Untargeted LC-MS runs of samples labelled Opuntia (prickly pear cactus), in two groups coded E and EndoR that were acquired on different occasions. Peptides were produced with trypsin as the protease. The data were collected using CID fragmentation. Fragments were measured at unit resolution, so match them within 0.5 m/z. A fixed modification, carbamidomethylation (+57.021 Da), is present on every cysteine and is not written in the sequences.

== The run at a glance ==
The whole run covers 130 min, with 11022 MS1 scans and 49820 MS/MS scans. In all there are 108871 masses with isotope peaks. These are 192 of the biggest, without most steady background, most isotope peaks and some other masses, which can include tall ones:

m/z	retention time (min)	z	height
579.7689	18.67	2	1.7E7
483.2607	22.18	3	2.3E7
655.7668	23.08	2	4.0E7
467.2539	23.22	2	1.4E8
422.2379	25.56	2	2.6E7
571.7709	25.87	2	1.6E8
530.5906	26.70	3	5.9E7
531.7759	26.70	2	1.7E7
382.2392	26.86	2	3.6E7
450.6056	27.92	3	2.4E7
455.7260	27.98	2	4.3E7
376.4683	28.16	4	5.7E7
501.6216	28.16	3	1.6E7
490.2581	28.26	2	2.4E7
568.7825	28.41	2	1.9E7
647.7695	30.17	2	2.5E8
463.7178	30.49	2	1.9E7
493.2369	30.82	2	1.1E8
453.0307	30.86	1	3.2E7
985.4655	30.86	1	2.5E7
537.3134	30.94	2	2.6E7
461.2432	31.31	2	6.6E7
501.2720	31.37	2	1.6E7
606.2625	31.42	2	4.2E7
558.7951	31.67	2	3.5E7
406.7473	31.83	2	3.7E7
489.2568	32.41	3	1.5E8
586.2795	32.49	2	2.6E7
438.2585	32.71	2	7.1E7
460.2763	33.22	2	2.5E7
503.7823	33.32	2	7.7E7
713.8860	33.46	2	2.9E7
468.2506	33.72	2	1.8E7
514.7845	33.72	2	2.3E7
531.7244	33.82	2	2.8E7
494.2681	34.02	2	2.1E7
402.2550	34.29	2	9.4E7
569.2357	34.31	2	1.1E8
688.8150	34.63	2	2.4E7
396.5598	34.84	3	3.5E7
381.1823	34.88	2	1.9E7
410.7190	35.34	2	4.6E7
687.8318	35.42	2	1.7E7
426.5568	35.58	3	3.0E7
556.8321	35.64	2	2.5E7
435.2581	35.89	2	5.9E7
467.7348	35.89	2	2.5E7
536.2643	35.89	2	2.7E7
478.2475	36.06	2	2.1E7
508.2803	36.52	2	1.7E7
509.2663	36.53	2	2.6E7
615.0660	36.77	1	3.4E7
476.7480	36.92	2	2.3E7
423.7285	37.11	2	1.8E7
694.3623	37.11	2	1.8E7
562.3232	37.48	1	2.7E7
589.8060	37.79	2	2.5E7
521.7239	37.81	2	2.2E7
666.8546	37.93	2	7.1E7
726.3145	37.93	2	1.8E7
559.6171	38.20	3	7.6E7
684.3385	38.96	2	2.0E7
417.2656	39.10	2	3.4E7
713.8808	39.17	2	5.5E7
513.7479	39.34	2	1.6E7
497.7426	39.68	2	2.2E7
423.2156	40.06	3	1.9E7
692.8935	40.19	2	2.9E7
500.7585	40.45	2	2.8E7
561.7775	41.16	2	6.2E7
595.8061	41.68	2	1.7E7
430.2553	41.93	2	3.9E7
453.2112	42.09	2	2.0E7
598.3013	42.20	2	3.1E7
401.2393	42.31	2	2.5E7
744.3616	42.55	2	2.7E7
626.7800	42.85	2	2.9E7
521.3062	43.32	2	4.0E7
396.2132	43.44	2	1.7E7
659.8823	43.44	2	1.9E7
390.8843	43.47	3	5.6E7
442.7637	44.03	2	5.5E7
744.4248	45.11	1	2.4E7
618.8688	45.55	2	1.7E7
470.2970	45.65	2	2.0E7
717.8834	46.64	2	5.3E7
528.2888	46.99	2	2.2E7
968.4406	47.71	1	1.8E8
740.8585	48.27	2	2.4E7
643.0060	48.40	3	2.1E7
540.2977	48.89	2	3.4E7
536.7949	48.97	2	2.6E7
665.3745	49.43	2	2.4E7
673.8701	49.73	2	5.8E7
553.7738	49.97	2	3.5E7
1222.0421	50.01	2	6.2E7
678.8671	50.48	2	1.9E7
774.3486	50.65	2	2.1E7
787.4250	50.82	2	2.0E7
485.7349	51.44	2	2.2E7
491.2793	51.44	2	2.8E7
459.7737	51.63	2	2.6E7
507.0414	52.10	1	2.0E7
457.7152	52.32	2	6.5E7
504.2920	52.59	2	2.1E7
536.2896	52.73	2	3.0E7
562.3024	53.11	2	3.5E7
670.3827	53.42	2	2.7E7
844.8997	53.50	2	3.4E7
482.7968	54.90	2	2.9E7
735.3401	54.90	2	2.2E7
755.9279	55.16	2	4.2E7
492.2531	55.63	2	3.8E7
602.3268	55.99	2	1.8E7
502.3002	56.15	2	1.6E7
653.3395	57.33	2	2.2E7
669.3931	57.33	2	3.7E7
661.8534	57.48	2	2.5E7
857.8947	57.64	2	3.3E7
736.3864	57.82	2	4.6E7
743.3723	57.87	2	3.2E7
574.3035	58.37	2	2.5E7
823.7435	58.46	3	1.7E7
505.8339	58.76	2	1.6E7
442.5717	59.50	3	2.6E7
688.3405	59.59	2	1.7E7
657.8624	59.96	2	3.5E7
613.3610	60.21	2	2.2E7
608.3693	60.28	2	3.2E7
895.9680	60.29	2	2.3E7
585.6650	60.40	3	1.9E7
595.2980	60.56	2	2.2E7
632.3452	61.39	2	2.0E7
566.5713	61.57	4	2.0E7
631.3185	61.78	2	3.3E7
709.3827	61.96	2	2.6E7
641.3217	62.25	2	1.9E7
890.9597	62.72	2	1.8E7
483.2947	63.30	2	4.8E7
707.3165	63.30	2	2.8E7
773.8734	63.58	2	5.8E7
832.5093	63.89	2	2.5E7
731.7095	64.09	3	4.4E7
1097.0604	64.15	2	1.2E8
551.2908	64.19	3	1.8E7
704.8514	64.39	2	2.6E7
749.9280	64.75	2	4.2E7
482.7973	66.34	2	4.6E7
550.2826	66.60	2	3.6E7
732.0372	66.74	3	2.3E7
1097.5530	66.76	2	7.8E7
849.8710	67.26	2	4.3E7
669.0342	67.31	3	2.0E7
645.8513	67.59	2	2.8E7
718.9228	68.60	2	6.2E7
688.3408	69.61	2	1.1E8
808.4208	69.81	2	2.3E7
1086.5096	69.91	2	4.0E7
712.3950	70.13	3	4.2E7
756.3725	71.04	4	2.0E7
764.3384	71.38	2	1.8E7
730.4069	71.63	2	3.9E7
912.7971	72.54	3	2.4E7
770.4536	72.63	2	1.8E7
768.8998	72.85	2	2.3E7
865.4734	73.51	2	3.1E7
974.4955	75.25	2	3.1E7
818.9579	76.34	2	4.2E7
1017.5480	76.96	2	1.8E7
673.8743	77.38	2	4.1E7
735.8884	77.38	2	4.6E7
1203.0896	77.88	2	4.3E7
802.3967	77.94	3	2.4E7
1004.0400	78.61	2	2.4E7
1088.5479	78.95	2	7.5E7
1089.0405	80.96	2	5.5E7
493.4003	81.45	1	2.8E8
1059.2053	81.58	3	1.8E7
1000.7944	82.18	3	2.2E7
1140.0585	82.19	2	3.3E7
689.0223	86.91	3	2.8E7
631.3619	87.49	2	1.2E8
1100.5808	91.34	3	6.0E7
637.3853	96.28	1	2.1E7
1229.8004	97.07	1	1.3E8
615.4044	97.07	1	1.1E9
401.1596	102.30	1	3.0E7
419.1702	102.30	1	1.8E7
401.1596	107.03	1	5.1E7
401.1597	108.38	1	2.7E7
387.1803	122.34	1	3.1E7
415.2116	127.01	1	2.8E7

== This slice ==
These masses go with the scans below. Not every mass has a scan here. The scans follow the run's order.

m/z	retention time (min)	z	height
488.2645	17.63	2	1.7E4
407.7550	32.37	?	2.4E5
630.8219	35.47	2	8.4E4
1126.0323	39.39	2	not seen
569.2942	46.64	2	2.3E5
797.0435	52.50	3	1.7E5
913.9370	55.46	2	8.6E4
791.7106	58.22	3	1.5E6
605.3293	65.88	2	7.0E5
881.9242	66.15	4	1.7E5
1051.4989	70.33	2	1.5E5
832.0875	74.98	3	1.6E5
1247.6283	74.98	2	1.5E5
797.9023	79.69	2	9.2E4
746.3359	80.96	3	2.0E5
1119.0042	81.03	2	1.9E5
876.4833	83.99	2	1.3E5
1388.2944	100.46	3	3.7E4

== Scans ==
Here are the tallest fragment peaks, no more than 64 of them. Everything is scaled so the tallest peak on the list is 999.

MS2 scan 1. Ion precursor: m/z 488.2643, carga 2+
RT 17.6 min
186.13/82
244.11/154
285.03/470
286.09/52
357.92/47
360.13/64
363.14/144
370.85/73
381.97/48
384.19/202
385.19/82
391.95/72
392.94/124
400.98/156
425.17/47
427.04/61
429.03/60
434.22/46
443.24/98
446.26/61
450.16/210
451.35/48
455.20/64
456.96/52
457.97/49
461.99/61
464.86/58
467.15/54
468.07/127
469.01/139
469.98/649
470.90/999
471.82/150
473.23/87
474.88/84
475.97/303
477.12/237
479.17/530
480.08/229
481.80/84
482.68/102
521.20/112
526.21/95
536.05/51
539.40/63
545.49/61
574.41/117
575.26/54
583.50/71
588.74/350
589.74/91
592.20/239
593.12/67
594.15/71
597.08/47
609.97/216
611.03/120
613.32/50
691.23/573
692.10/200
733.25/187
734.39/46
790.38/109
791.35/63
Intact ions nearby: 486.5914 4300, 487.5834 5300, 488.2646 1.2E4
Fragment annotation:
363.14,y3
450.16,y4
521.20,y5
592.20,y6
691.23,y7
790.38,y8
186.13,b2
285.03,b3
384.19,b4
455.20,b5
526.21,b6
613.32,b7
479.17,parent-18(2+)
451.35,y4 13C
593.12,y6 13C
692.10,y7 13C
791.35,y8 13C
Sequence: NAVVAASSTR
Probability: 0.99

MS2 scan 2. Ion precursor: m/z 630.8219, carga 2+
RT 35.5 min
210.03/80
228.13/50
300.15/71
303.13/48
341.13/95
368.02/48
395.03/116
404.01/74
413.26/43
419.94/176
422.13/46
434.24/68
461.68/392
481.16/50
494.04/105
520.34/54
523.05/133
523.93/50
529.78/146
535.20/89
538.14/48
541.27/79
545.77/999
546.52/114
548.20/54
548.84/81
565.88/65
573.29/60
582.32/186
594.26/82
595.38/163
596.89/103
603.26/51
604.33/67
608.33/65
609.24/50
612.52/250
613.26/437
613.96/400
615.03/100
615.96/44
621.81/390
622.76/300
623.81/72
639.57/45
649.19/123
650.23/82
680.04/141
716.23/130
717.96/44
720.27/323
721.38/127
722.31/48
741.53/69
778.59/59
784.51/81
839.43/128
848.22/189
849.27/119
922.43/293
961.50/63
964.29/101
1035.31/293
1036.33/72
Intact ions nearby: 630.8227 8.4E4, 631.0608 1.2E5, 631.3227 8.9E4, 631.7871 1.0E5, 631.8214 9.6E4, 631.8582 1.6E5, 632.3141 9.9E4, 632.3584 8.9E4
Fragment annotation:
303.13,y2
434.24,y3
535.20,y4
649.19,y5
720.27,y6
848.22,y7
961.50,y8
481.16,y8(2+)
300.15,b3
413.26,b4
541.27,b5
395.03,b4-18
594.26,b6-18
621.81,parent-18(2+)
721.38,y6 13C
849.27,y7 13C
Sequence: EGLLQANTMQR
Probability: 0.99

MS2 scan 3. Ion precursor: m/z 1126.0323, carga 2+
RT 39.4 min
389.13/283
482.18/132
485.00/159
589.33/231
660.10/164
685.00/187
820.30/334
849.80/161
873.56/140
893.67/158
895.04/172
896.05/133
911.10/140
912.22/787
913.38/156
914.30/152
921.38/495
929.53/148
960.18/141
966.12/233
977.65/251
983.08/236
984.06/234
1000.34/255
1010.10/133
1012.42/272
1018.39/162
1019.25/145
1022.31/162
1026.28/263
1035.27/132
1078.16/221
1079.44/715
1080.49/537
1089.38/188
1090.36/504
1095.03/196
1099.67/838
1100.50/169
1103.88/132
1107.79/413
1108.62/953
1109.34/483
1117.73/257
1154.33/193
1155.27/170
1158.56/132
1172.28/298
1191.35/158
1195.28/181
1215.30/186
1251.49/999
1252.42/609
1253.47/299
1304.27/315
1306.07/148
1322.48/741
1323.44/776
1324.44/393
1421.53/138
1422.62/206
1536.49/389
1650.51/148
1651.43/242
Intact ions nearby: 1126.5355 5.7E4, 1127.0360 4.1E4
Fragment annotation:
389.13,y3
589.33,y5
820.30,y7
921.38,y8
1022.31,y9
1079.44,y10
1251.49,y12
1322.48,y13
1421.53,y14
1536.49,y15
1650.51,y16
1012.42,y20(2+)
1000.34,b10
1172.28,b12
482.18,b5-18
912.22,b9-17
1154.33,b12-18
913.38,b9-17 13C
1080.49,y10 13C
1155.27,b12-18 13C
1252.42,y12 13C
Sequence: QVANSTNDVAGDGTTCATVLTR
Probability: 0.99

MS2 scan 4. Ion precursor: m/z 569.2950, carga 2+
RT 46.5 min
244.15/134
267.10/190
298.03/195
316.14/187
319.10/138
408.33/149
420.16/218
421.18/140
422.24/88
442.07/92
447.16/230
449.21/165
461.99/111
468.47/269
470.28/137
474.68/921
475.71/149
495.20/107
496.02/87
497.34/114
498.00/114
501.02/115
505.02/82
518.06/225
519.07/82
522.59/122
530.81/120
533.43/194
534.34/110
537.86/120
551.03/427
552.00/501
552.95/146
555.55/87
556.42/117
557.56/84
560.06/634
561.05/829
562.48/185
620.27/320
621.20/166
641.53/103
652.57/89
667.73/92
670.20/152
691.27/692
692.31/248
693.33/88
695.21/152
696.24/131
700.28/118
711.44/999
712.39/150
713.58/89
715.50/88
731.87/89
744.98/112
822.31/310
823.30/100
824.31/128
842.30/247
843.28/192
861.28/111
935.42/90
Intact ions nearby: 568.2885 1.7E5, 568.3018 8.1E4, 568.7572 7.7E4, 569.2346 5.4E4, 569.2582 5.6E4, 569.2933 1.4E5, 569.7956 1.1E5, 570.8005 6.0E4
Fragment annotation:
319.10,y3
420.16,y4
533.43,y5
620.27,y6
691.27,y7
822.31,y8
935.42,y9
316.14,b3
447.16,b4
518.06,b5
298.03,b3-18
700.28,b7-18
560.06,parent-18(2+)
561.05,parent-17(2+)
519.07,b5 13C
621.20,y6 13C
692.31,y7 13C
823.30,y8 13C
Sequence: DSLMASITTAK
Probability: 0.99

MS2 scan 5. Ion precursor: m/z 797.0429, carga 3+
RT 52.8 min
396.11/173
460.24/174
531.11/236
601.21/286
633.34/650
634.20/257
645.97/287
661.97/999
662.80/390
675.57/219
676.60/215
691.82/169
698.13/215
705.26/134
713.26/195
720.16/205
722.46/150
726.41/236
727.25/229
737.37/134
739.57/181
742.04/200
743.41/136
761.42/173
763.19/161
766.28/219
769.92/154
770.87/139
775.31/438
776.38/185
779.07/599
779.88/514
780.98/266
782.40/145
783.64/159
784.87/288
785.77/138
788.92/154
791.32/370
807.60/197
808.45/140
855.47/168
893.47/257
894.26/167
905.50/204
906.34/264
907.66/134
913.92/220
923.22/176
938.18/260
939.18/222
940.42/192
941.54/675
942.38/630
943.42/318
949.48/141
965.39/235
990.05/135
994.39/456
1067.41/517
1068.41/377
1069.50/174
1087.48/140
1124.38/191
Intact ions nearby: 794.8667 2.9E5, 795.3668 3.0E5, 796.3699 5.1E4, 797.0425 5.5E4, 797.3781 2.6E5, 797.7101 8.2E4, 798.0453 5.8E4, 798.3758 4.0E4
Fragment annotation:
460.24,y4
791.32,y7
906.34,y8
633.34,y11(2+)
661.97,y12(2+)
726.41,y13(2+)
775.31,b6
1067.41,b8
1124.38,b9
965.39,b16(2+)
531.11,y5 or b4-17
776.38,b6 13C
1068.41,b8 13C
Sequence: YRVENLYEGPM[Oxidation]DDPYATAIR
Probability: 0.90

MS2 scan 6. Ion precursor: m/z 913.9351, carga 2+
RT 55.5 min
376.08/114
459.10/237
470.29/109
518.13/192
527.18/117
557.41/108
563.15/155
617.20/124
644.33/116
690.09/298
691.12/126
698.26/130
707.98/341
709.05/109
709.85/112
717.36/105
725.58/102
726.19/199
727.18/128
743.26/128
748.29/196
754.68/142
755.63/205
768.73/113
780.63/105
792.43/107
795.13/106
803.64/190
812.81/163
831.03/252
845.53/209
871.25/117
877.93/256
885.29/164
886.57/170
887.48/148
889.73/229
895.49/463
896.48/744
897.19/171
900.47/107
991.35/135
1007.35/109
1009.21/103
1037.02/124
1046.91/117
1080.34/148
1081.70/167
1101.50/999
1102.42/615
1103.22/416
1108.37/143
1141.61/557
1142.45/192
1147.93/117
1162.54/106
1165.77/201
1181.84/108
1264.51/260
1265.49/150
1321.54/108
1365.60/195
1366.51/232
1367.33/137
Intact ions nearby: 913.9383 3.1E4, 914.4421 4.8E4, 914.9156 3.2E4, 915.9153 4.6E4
Fragment annotation:
470.29,y4
557.41,y5
644.33,y6
743.26,y7
1101.50,y10
1264.51,y11
1365.60,y12
563.15,b5
726.19,b6
698.26,a6
1102.42,y10 13C
1265.49,y11 13C
Sequence: DCSVTYPTCVSSPILK
Probability: 0.90

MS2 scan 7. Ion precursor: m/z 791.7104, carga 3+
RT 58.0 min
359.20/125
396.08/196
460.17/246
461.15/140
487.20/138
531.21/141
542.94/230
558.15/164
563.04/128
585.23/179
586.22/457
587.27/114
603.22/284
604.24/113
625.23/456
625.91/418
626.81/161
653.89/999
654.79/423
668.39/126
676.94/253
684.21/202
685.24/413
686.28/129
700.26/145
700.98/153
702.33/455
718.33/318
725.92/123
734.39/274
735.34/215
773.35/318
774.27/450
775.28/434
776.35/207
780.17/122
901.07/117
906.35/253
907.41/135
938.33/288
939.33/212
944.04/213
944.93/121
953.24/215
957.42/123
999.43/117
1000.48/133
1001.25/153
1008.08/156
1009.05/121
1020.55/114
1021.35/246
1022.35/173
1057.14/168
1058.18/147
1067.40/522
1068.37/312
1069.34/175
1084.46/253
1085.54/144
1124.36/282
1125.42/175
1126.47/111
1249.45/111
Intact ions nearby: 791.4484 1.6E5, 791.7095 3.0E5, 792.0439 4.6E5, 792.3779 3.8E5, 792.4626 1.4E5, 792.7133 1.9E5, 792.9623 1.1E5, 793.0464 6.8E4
Relative to scan 5, this peptide measures about 16.00 Da lighter. The peaks in common include that scan's b8, b9, y4 and y8. Shifted by that mass, divided by the ion's charge: that scan's b16(2+) to 957.42, y11(2+) to 625.23, y12(2+) to 653.89, y13(2+) to 718.33.
Fragment annotation:
359.20,y3
460.17,y4
531.21,y5
396.08,y7(2+)
906.35,y8
1021.35,y9
1249.45,y11
625.23,y11(2+)
653.89,y12(2+)
718.33,y13(2+)
938.33,b7
1067.40,b8
1124.36,b9
676.94,b11(2+)
734.39,b12(2+)
957.42,b16(2+)
1008.08,b17(2+)
773.35,y7-18
774.27,y7-17
907.41,y8 13C
939.33,b7 13C
1022.35,y9 13C
1068.37,b8 13C
1125.42,b9 13C
Sequence: YRVENLYEGPMDDPYATAIR
Probability: 0.99

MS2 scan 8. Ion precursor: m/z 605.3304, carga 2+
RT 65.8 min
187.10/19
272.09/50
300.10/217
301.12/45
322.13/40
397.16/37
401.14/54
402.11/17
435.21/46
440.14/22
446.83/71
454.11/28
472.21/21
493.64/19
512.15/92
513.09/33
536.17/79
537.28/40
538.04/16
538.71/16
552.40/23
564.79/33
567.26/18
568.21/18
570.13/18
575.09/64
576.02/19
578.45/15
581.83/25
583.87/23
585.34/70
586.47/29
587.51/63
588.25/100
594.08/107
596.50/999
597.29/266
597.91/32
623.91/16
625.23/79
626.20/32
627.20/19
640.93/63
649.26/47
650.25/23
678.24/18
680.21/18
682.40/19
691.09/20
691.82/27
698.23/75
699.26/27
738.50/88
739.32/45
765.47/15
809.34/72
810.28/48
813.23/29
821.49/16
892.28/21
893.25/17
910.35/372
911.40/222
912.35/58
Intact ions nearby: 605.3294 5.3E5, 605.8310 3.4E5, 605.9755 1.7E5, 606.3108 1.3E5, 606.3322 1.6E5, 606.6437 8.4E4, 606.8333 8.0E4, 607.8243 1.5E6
Fragment annotation:
397.16,y3
512.15,y4
625.23,y5
738.50,y6
809.34,y7
910.35,y8
300.10,b2
401.14,b3
472.21,b4
585.34,b5
454.11,b4-18
272.09,a2
596.50,parent-18(2+)
402.11,b3 13C
513.09,y4 13C
586.47,b5 13C
626.20,y5 13C
739.32,y6 13C
810.28,y7 13C
911.40,y8 13C
Sequence: LWTALLDSYK
Probability: 0.99

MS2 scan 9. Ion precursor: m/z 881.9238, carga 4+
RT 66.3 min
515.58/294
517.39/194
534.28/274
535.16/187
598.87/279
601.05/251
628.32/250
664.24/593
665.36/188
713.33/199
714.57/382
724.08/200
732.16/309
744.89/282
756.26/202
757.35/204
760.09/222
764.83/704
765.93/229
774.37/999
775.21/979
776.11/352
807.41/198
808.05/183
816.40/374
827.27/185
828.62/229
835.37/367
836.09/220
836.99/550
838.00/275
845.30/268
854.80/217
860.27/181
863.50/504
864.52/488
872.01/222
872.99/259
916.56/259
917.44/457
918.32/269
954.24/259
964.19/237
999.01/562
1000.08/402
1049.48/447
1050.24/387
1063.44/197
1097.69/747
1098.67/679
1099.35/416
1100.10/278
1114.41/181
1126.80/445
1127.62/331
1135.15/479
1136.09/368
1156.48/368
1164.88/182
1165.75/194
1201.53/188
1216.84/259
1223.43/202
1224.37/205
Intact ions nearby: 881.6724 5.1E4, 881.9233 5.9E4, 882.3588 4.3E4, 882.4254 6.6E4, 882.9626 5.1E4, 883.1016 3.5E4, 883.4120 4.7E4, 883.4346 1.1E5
Fragment annotation:
664.24,y5
628.32,y10(2+)
917.44,y16(2+)
999.01,y17(2+)
1049.48,y18(2+)
1099.35,y19(2+)
1164.88,y20(2+)
598.87,b12(2+)
1135.15,b22(2+)
1216.84,b23(2+)
665.36,y5 13C
Sequence: AAEANKENLAALMVTYPSTHGVYEEGIDEICK as its M+1 isotope
Probability: 0.98

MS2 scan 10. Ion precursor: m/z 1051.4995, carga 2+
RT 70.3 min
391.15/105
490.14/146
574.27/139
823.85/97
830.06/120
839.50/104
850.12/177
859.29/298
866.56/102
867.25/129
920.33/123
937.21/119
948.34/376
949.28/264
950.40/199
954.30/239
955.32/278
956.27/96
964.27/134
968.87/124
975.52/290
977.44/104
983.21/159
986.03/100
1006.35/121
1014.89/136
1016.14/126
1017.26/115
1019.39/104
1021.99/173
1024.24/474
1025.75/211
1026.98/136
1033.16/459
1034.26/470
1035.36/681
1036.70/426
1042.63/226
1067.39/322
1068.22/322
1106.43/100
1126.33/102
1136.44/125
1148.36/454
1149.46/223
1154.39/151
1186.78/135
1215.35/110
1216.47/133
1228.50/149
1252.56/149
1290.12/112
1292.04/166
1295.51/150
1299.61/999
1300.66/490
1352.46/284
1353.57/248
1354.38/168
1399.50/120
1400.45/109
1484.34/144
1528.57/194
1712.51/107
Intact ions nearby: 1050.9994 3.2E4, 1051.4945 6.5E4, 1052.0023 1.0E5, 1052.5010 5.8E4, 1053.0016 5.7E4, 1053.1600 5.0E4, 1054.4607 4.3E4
Fragment annotation:
391.15,y3
490.14,y4
948.34,y8
1035.36,y9
1148.36,y10
1295.51,y11
954.30,b8
1067.39,b9
1154.39,b10
937.21,b8-17
1136.44,b10-18
1352.46,y12 or b12-17
1042.63,parent-18(2+)
949.28,y8 13C
1149.46,y10 13C
Sequence: VFEQDMGFLSSQNEVLMK
Probability: 0.90

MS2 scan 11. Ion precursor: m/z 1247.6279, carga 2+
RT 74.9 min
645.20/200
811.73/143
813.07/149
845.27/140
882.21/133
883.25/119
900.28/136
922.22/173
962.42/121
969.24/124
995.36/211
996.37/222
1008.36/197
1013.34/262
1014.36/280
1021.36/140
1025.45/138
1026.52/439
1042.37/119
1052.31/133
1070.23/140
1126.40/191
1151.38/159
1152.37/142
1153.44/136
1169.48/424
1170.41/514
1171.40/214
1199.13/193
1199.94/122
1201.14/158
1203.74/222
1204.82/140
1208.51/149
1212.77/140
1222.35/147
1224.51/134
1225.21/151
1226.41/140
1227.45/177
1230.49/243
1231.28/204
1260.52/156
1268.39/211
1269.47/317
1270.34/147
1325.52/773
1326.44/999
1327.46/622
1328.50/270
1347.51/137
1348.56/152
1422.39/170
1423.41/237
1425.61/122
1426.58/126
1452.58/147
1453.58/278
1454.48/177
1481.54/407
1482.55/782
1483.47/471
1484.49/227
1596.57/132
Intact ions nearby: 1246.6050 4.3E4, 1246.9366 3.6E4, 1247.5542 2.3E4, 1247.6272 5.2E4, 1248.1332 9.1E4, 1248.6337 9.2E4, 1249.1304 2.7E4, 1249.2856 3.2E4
Fragment annotation:
645.20,y6
845.27,y8
1008.36,y9
1171.40,y10
1268.39,y11
1325.52,y12
1481.54,y14
900.28,b8
1013.34,b9
1169.48,b11
882.21,b8-18
995.36,b9-18
996.37,b9-17
1052.31,b10-18
1151.38,b11-18
1208.51,b12-18
1042.37,a10
1152.37,b11-18 13C
Sequence: SINIEVEDIGVGPYYSIGEQVGR
Probability: 0.99

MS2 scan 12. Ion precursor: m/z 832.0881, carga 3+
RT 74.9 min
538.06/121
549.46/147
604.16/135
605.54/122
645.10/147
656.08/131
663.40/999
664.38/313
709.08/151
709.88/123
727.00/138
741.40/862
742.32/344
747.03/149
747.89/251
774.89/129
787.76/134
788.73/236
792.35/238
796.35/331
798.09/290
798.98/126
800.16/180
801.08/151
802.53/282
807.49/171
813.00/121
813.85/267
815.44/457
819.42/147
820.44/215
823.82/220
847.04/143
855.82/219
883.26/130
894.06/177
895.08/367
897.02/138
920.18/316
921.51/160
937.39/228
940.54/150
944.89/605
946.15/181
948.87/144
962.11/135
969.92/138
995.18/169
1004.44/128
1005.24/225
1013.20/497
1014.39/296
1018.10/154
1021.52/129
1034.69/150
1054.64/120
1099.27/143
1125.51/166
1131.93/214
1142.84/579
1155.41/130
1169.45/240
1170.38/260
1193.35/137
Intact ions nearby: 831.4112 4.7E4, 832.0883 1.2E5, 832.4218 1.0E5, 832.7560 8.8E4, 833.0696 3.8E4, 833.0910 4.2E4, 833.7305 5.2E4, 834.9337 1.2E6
Fragment annotation:
663.40,y12(2+)
741.40,y14(2+)
798.09,y15(2+)
920.18,y17(2+)
944.89,b18-18(2+)
Sequence: SINIEVEDIGVGPYYSIGEQVGR
Probability: 0.90

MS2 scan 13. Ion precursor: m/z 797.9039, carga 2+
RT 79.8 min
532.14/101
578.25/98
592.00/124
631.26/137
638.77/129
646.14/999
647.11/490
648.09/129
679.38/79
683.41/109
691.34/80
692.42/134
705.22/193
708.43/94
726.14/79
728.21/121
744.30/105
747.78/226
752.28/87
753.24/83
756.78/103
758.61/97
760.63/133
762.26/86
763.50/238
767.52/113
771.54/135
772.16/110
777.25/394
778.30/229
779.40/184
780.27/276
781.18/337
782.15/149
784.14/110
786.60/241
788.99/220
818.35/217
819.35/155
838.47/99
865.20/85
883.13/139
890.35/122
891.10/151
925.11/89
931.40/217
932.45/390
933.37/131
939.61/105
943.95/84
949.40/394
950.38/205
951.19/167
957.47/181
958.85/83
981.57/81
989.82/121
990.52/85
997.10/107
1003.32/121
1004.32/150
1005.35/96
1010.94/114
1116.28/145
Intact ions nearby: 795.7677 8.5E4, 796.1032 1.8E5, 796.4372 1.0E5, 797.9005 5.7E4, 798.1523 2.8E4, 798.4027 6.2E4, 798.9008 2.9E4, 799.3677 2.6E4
Fragment annotation:
646.14,y6
777.25,y7
890.35,y8
1003.32,y9
705.22,b6
818.35,b7
949.40,b8
931.40,b8-18
788.99,parent-18(2+)
647.11,y6 13C
778.30,y7 13C
950.38,b8 13C
Sequence: IMFTVLLMPN[Deamidated]GSDR
Probability: 0.35

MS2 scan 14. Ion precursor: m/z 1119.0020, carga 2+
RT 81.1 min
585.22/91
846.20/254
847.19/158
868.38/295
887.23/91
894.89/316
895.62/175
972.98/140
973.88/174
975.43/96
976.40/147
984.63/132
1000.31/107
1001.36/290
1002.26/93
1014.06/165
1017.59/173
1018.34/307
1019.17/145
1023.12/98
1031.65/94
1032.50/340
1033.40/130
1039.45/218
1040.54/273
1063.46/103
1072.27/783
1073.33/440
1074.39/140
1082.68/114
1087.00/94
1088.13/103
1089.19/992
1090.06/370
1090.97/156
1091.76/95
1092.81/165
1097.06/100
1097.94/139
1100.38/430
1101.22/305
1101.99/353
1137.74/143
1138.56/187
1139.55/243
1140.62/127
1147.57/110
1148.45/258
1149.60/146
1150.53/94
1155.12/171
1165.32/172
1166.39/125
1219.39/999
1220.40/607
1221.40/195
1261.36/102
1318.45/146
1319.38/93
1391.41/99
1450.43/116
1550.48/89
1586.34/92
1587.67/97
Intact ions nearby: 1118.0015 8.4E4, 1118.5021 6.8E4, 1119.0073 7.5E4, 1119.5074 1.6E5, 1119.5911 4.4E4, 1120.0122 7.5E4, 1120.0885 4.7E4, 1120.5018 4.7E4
Fragment annotation:
846.20,y6
1072.27,y8
1219.39,y9
1318.45,y10
1550.48,y12
1018.34,b9
1165.32,b10
1391.41,b12
1000.31,b9-18
1001.36,b9-17
1148.45,b10-17
847.19,y6 13C
1002.26,b9-17 13C
1019.17,b9 13C
1073.33,y8 13C
1149.60,b10-17 13C
1166.39,b10 13C
1220.40,y9 13C
1319.38,y10 13C
Sequence: INNMDVTMVFPEPWCMPR
Probability: 0.90

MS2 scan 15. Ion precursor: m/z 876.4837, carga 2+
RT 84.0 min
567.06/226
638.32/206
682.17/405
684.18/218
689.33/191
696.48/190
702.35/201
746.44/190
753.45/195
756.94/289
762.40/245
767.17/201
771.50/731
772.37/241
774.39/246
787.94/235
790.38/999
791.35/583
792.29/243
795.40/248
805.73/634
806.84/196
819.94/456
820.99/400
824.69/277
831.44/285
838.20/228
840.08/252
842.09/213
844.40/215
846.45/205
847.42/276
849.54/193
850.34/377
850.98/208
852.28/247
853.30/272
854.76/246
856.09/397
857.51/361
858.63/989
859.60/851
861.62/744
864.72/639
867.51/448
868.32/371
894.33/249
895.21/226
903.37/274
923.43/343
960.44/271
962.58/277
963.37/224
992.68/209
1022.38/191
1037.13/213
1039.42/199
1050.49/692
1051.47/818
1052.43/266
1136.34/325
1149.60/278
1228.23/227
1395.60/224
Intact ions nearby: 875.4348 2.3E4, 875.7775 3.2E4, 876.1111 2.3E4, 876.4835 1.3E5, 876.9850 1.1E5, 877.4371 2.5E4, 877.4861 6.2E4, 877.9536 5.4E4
Fragment annotation:
790.38,y7
903.37,y8
1050.49,y9
1149.60,y10
771.50,y14(2+)
819.94,y15(2+)
702.35,b7
849.54,b8
962.58,b9
831.44,b8-18
867.51,parent-18(2+)
791.35,y7 13C
Sequence: LPFSGTVFLSLNDLTK
Probability: 0.90

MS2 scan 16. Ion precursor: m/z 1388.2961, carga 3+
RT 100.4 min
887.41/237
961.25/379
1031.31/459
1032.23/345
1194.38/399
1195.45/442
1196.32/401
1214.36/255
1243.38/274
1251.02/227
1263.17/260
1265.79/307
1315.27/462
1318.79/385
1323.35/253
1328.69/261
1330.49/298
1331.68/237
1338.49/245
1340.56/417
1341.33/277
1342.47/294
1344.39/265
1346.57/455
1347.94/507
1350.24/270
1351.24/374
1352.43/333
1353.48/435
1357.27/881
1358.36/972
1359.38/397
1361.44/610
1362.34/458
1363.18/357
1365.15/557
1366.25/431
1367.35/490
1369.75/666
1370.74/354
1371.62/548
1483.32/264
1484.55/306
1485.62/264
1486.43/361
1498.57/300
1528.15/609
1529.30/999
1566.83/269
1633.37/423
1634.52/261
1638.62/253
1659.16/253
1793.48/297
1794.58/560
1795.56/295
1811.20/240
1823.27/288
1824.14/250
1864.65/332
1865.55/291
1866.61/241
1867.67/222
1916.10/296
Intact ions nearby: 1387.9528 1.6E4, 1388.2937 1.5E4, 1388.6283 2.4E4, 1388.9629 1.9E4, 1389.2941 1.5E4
Fragment annotation:
1031.31,y10
1194.38,y11
1357.27,y12
1486.43,y13
1633.37,y14
1793.48,y15
1864.65,y16
1638.62,y29(2+)
1811.20,y32(2+)
1350.24,y36(3+)
887.41,b8
1483.32,b14
1338.49,b24(2+)
1484.55,b26(2+)
1659.16,b29(2+)
1823.27,b32(2+)
1323.35,b12-18
1032.23,y10 13C
1634.52,y14 13C
1865.55,y16 13C
Sequence: LEALDCGKPLDEAAWDIDDVAACFEYYADQAEALDAK as its M+1 isotope
Probability: 0.80
Competing matches: LEALDCGKPLDEAAWDIDDVAACFEYYADQ[Deamidated]AEALDAK [0.10]
The 1 Da shift has two readings: isotope or deamidation.

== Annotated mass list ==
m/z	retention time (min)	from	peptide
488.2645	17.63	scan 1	NAVVAASSTR
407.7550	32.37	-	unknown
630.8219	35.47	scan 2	EGLLQANTMQR
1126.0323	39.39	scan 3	QVANSTNDVAGDGTTCATVLTR
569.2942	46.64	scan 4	DSLMASITTAK
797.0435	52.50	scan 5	YRVENLYEGPM[Oxidation]DDPYATAIR
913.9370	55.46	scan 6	DCSVTYPTCVSSPILK
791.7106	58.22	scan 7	YRVENLYEGPMDDPYATAIR
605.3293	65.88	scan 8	LWTALLDSYK
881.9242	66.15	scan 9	AAEANKENLAALMVTYPSTHGVYEEGIDEICK as its M+1 isotope
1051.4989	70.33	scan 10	VFEQDMGFLSSQNEVLMK
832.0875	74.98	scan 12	SINIEVEDIGVGPYYSIGEQVGR
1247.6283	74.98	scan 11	SINIEVEDIGVGPYYSIGEQVGR
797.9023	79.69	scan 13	IMFTVLLMPN[Deamidated]GSDR (only a guess)
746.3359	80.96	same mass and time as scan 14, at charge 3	INNMDVTMVFPEPWCMPR
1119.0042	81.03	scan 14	INNMDVTMVFPEPWCMPR
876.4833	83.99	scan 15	LPFSGTVFLSLNDLTK
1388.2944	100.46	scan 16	LEALDCGKPLDEAAWDIDDVAACFEYYADQAEALDAK as its M+1 isotope (uncertain)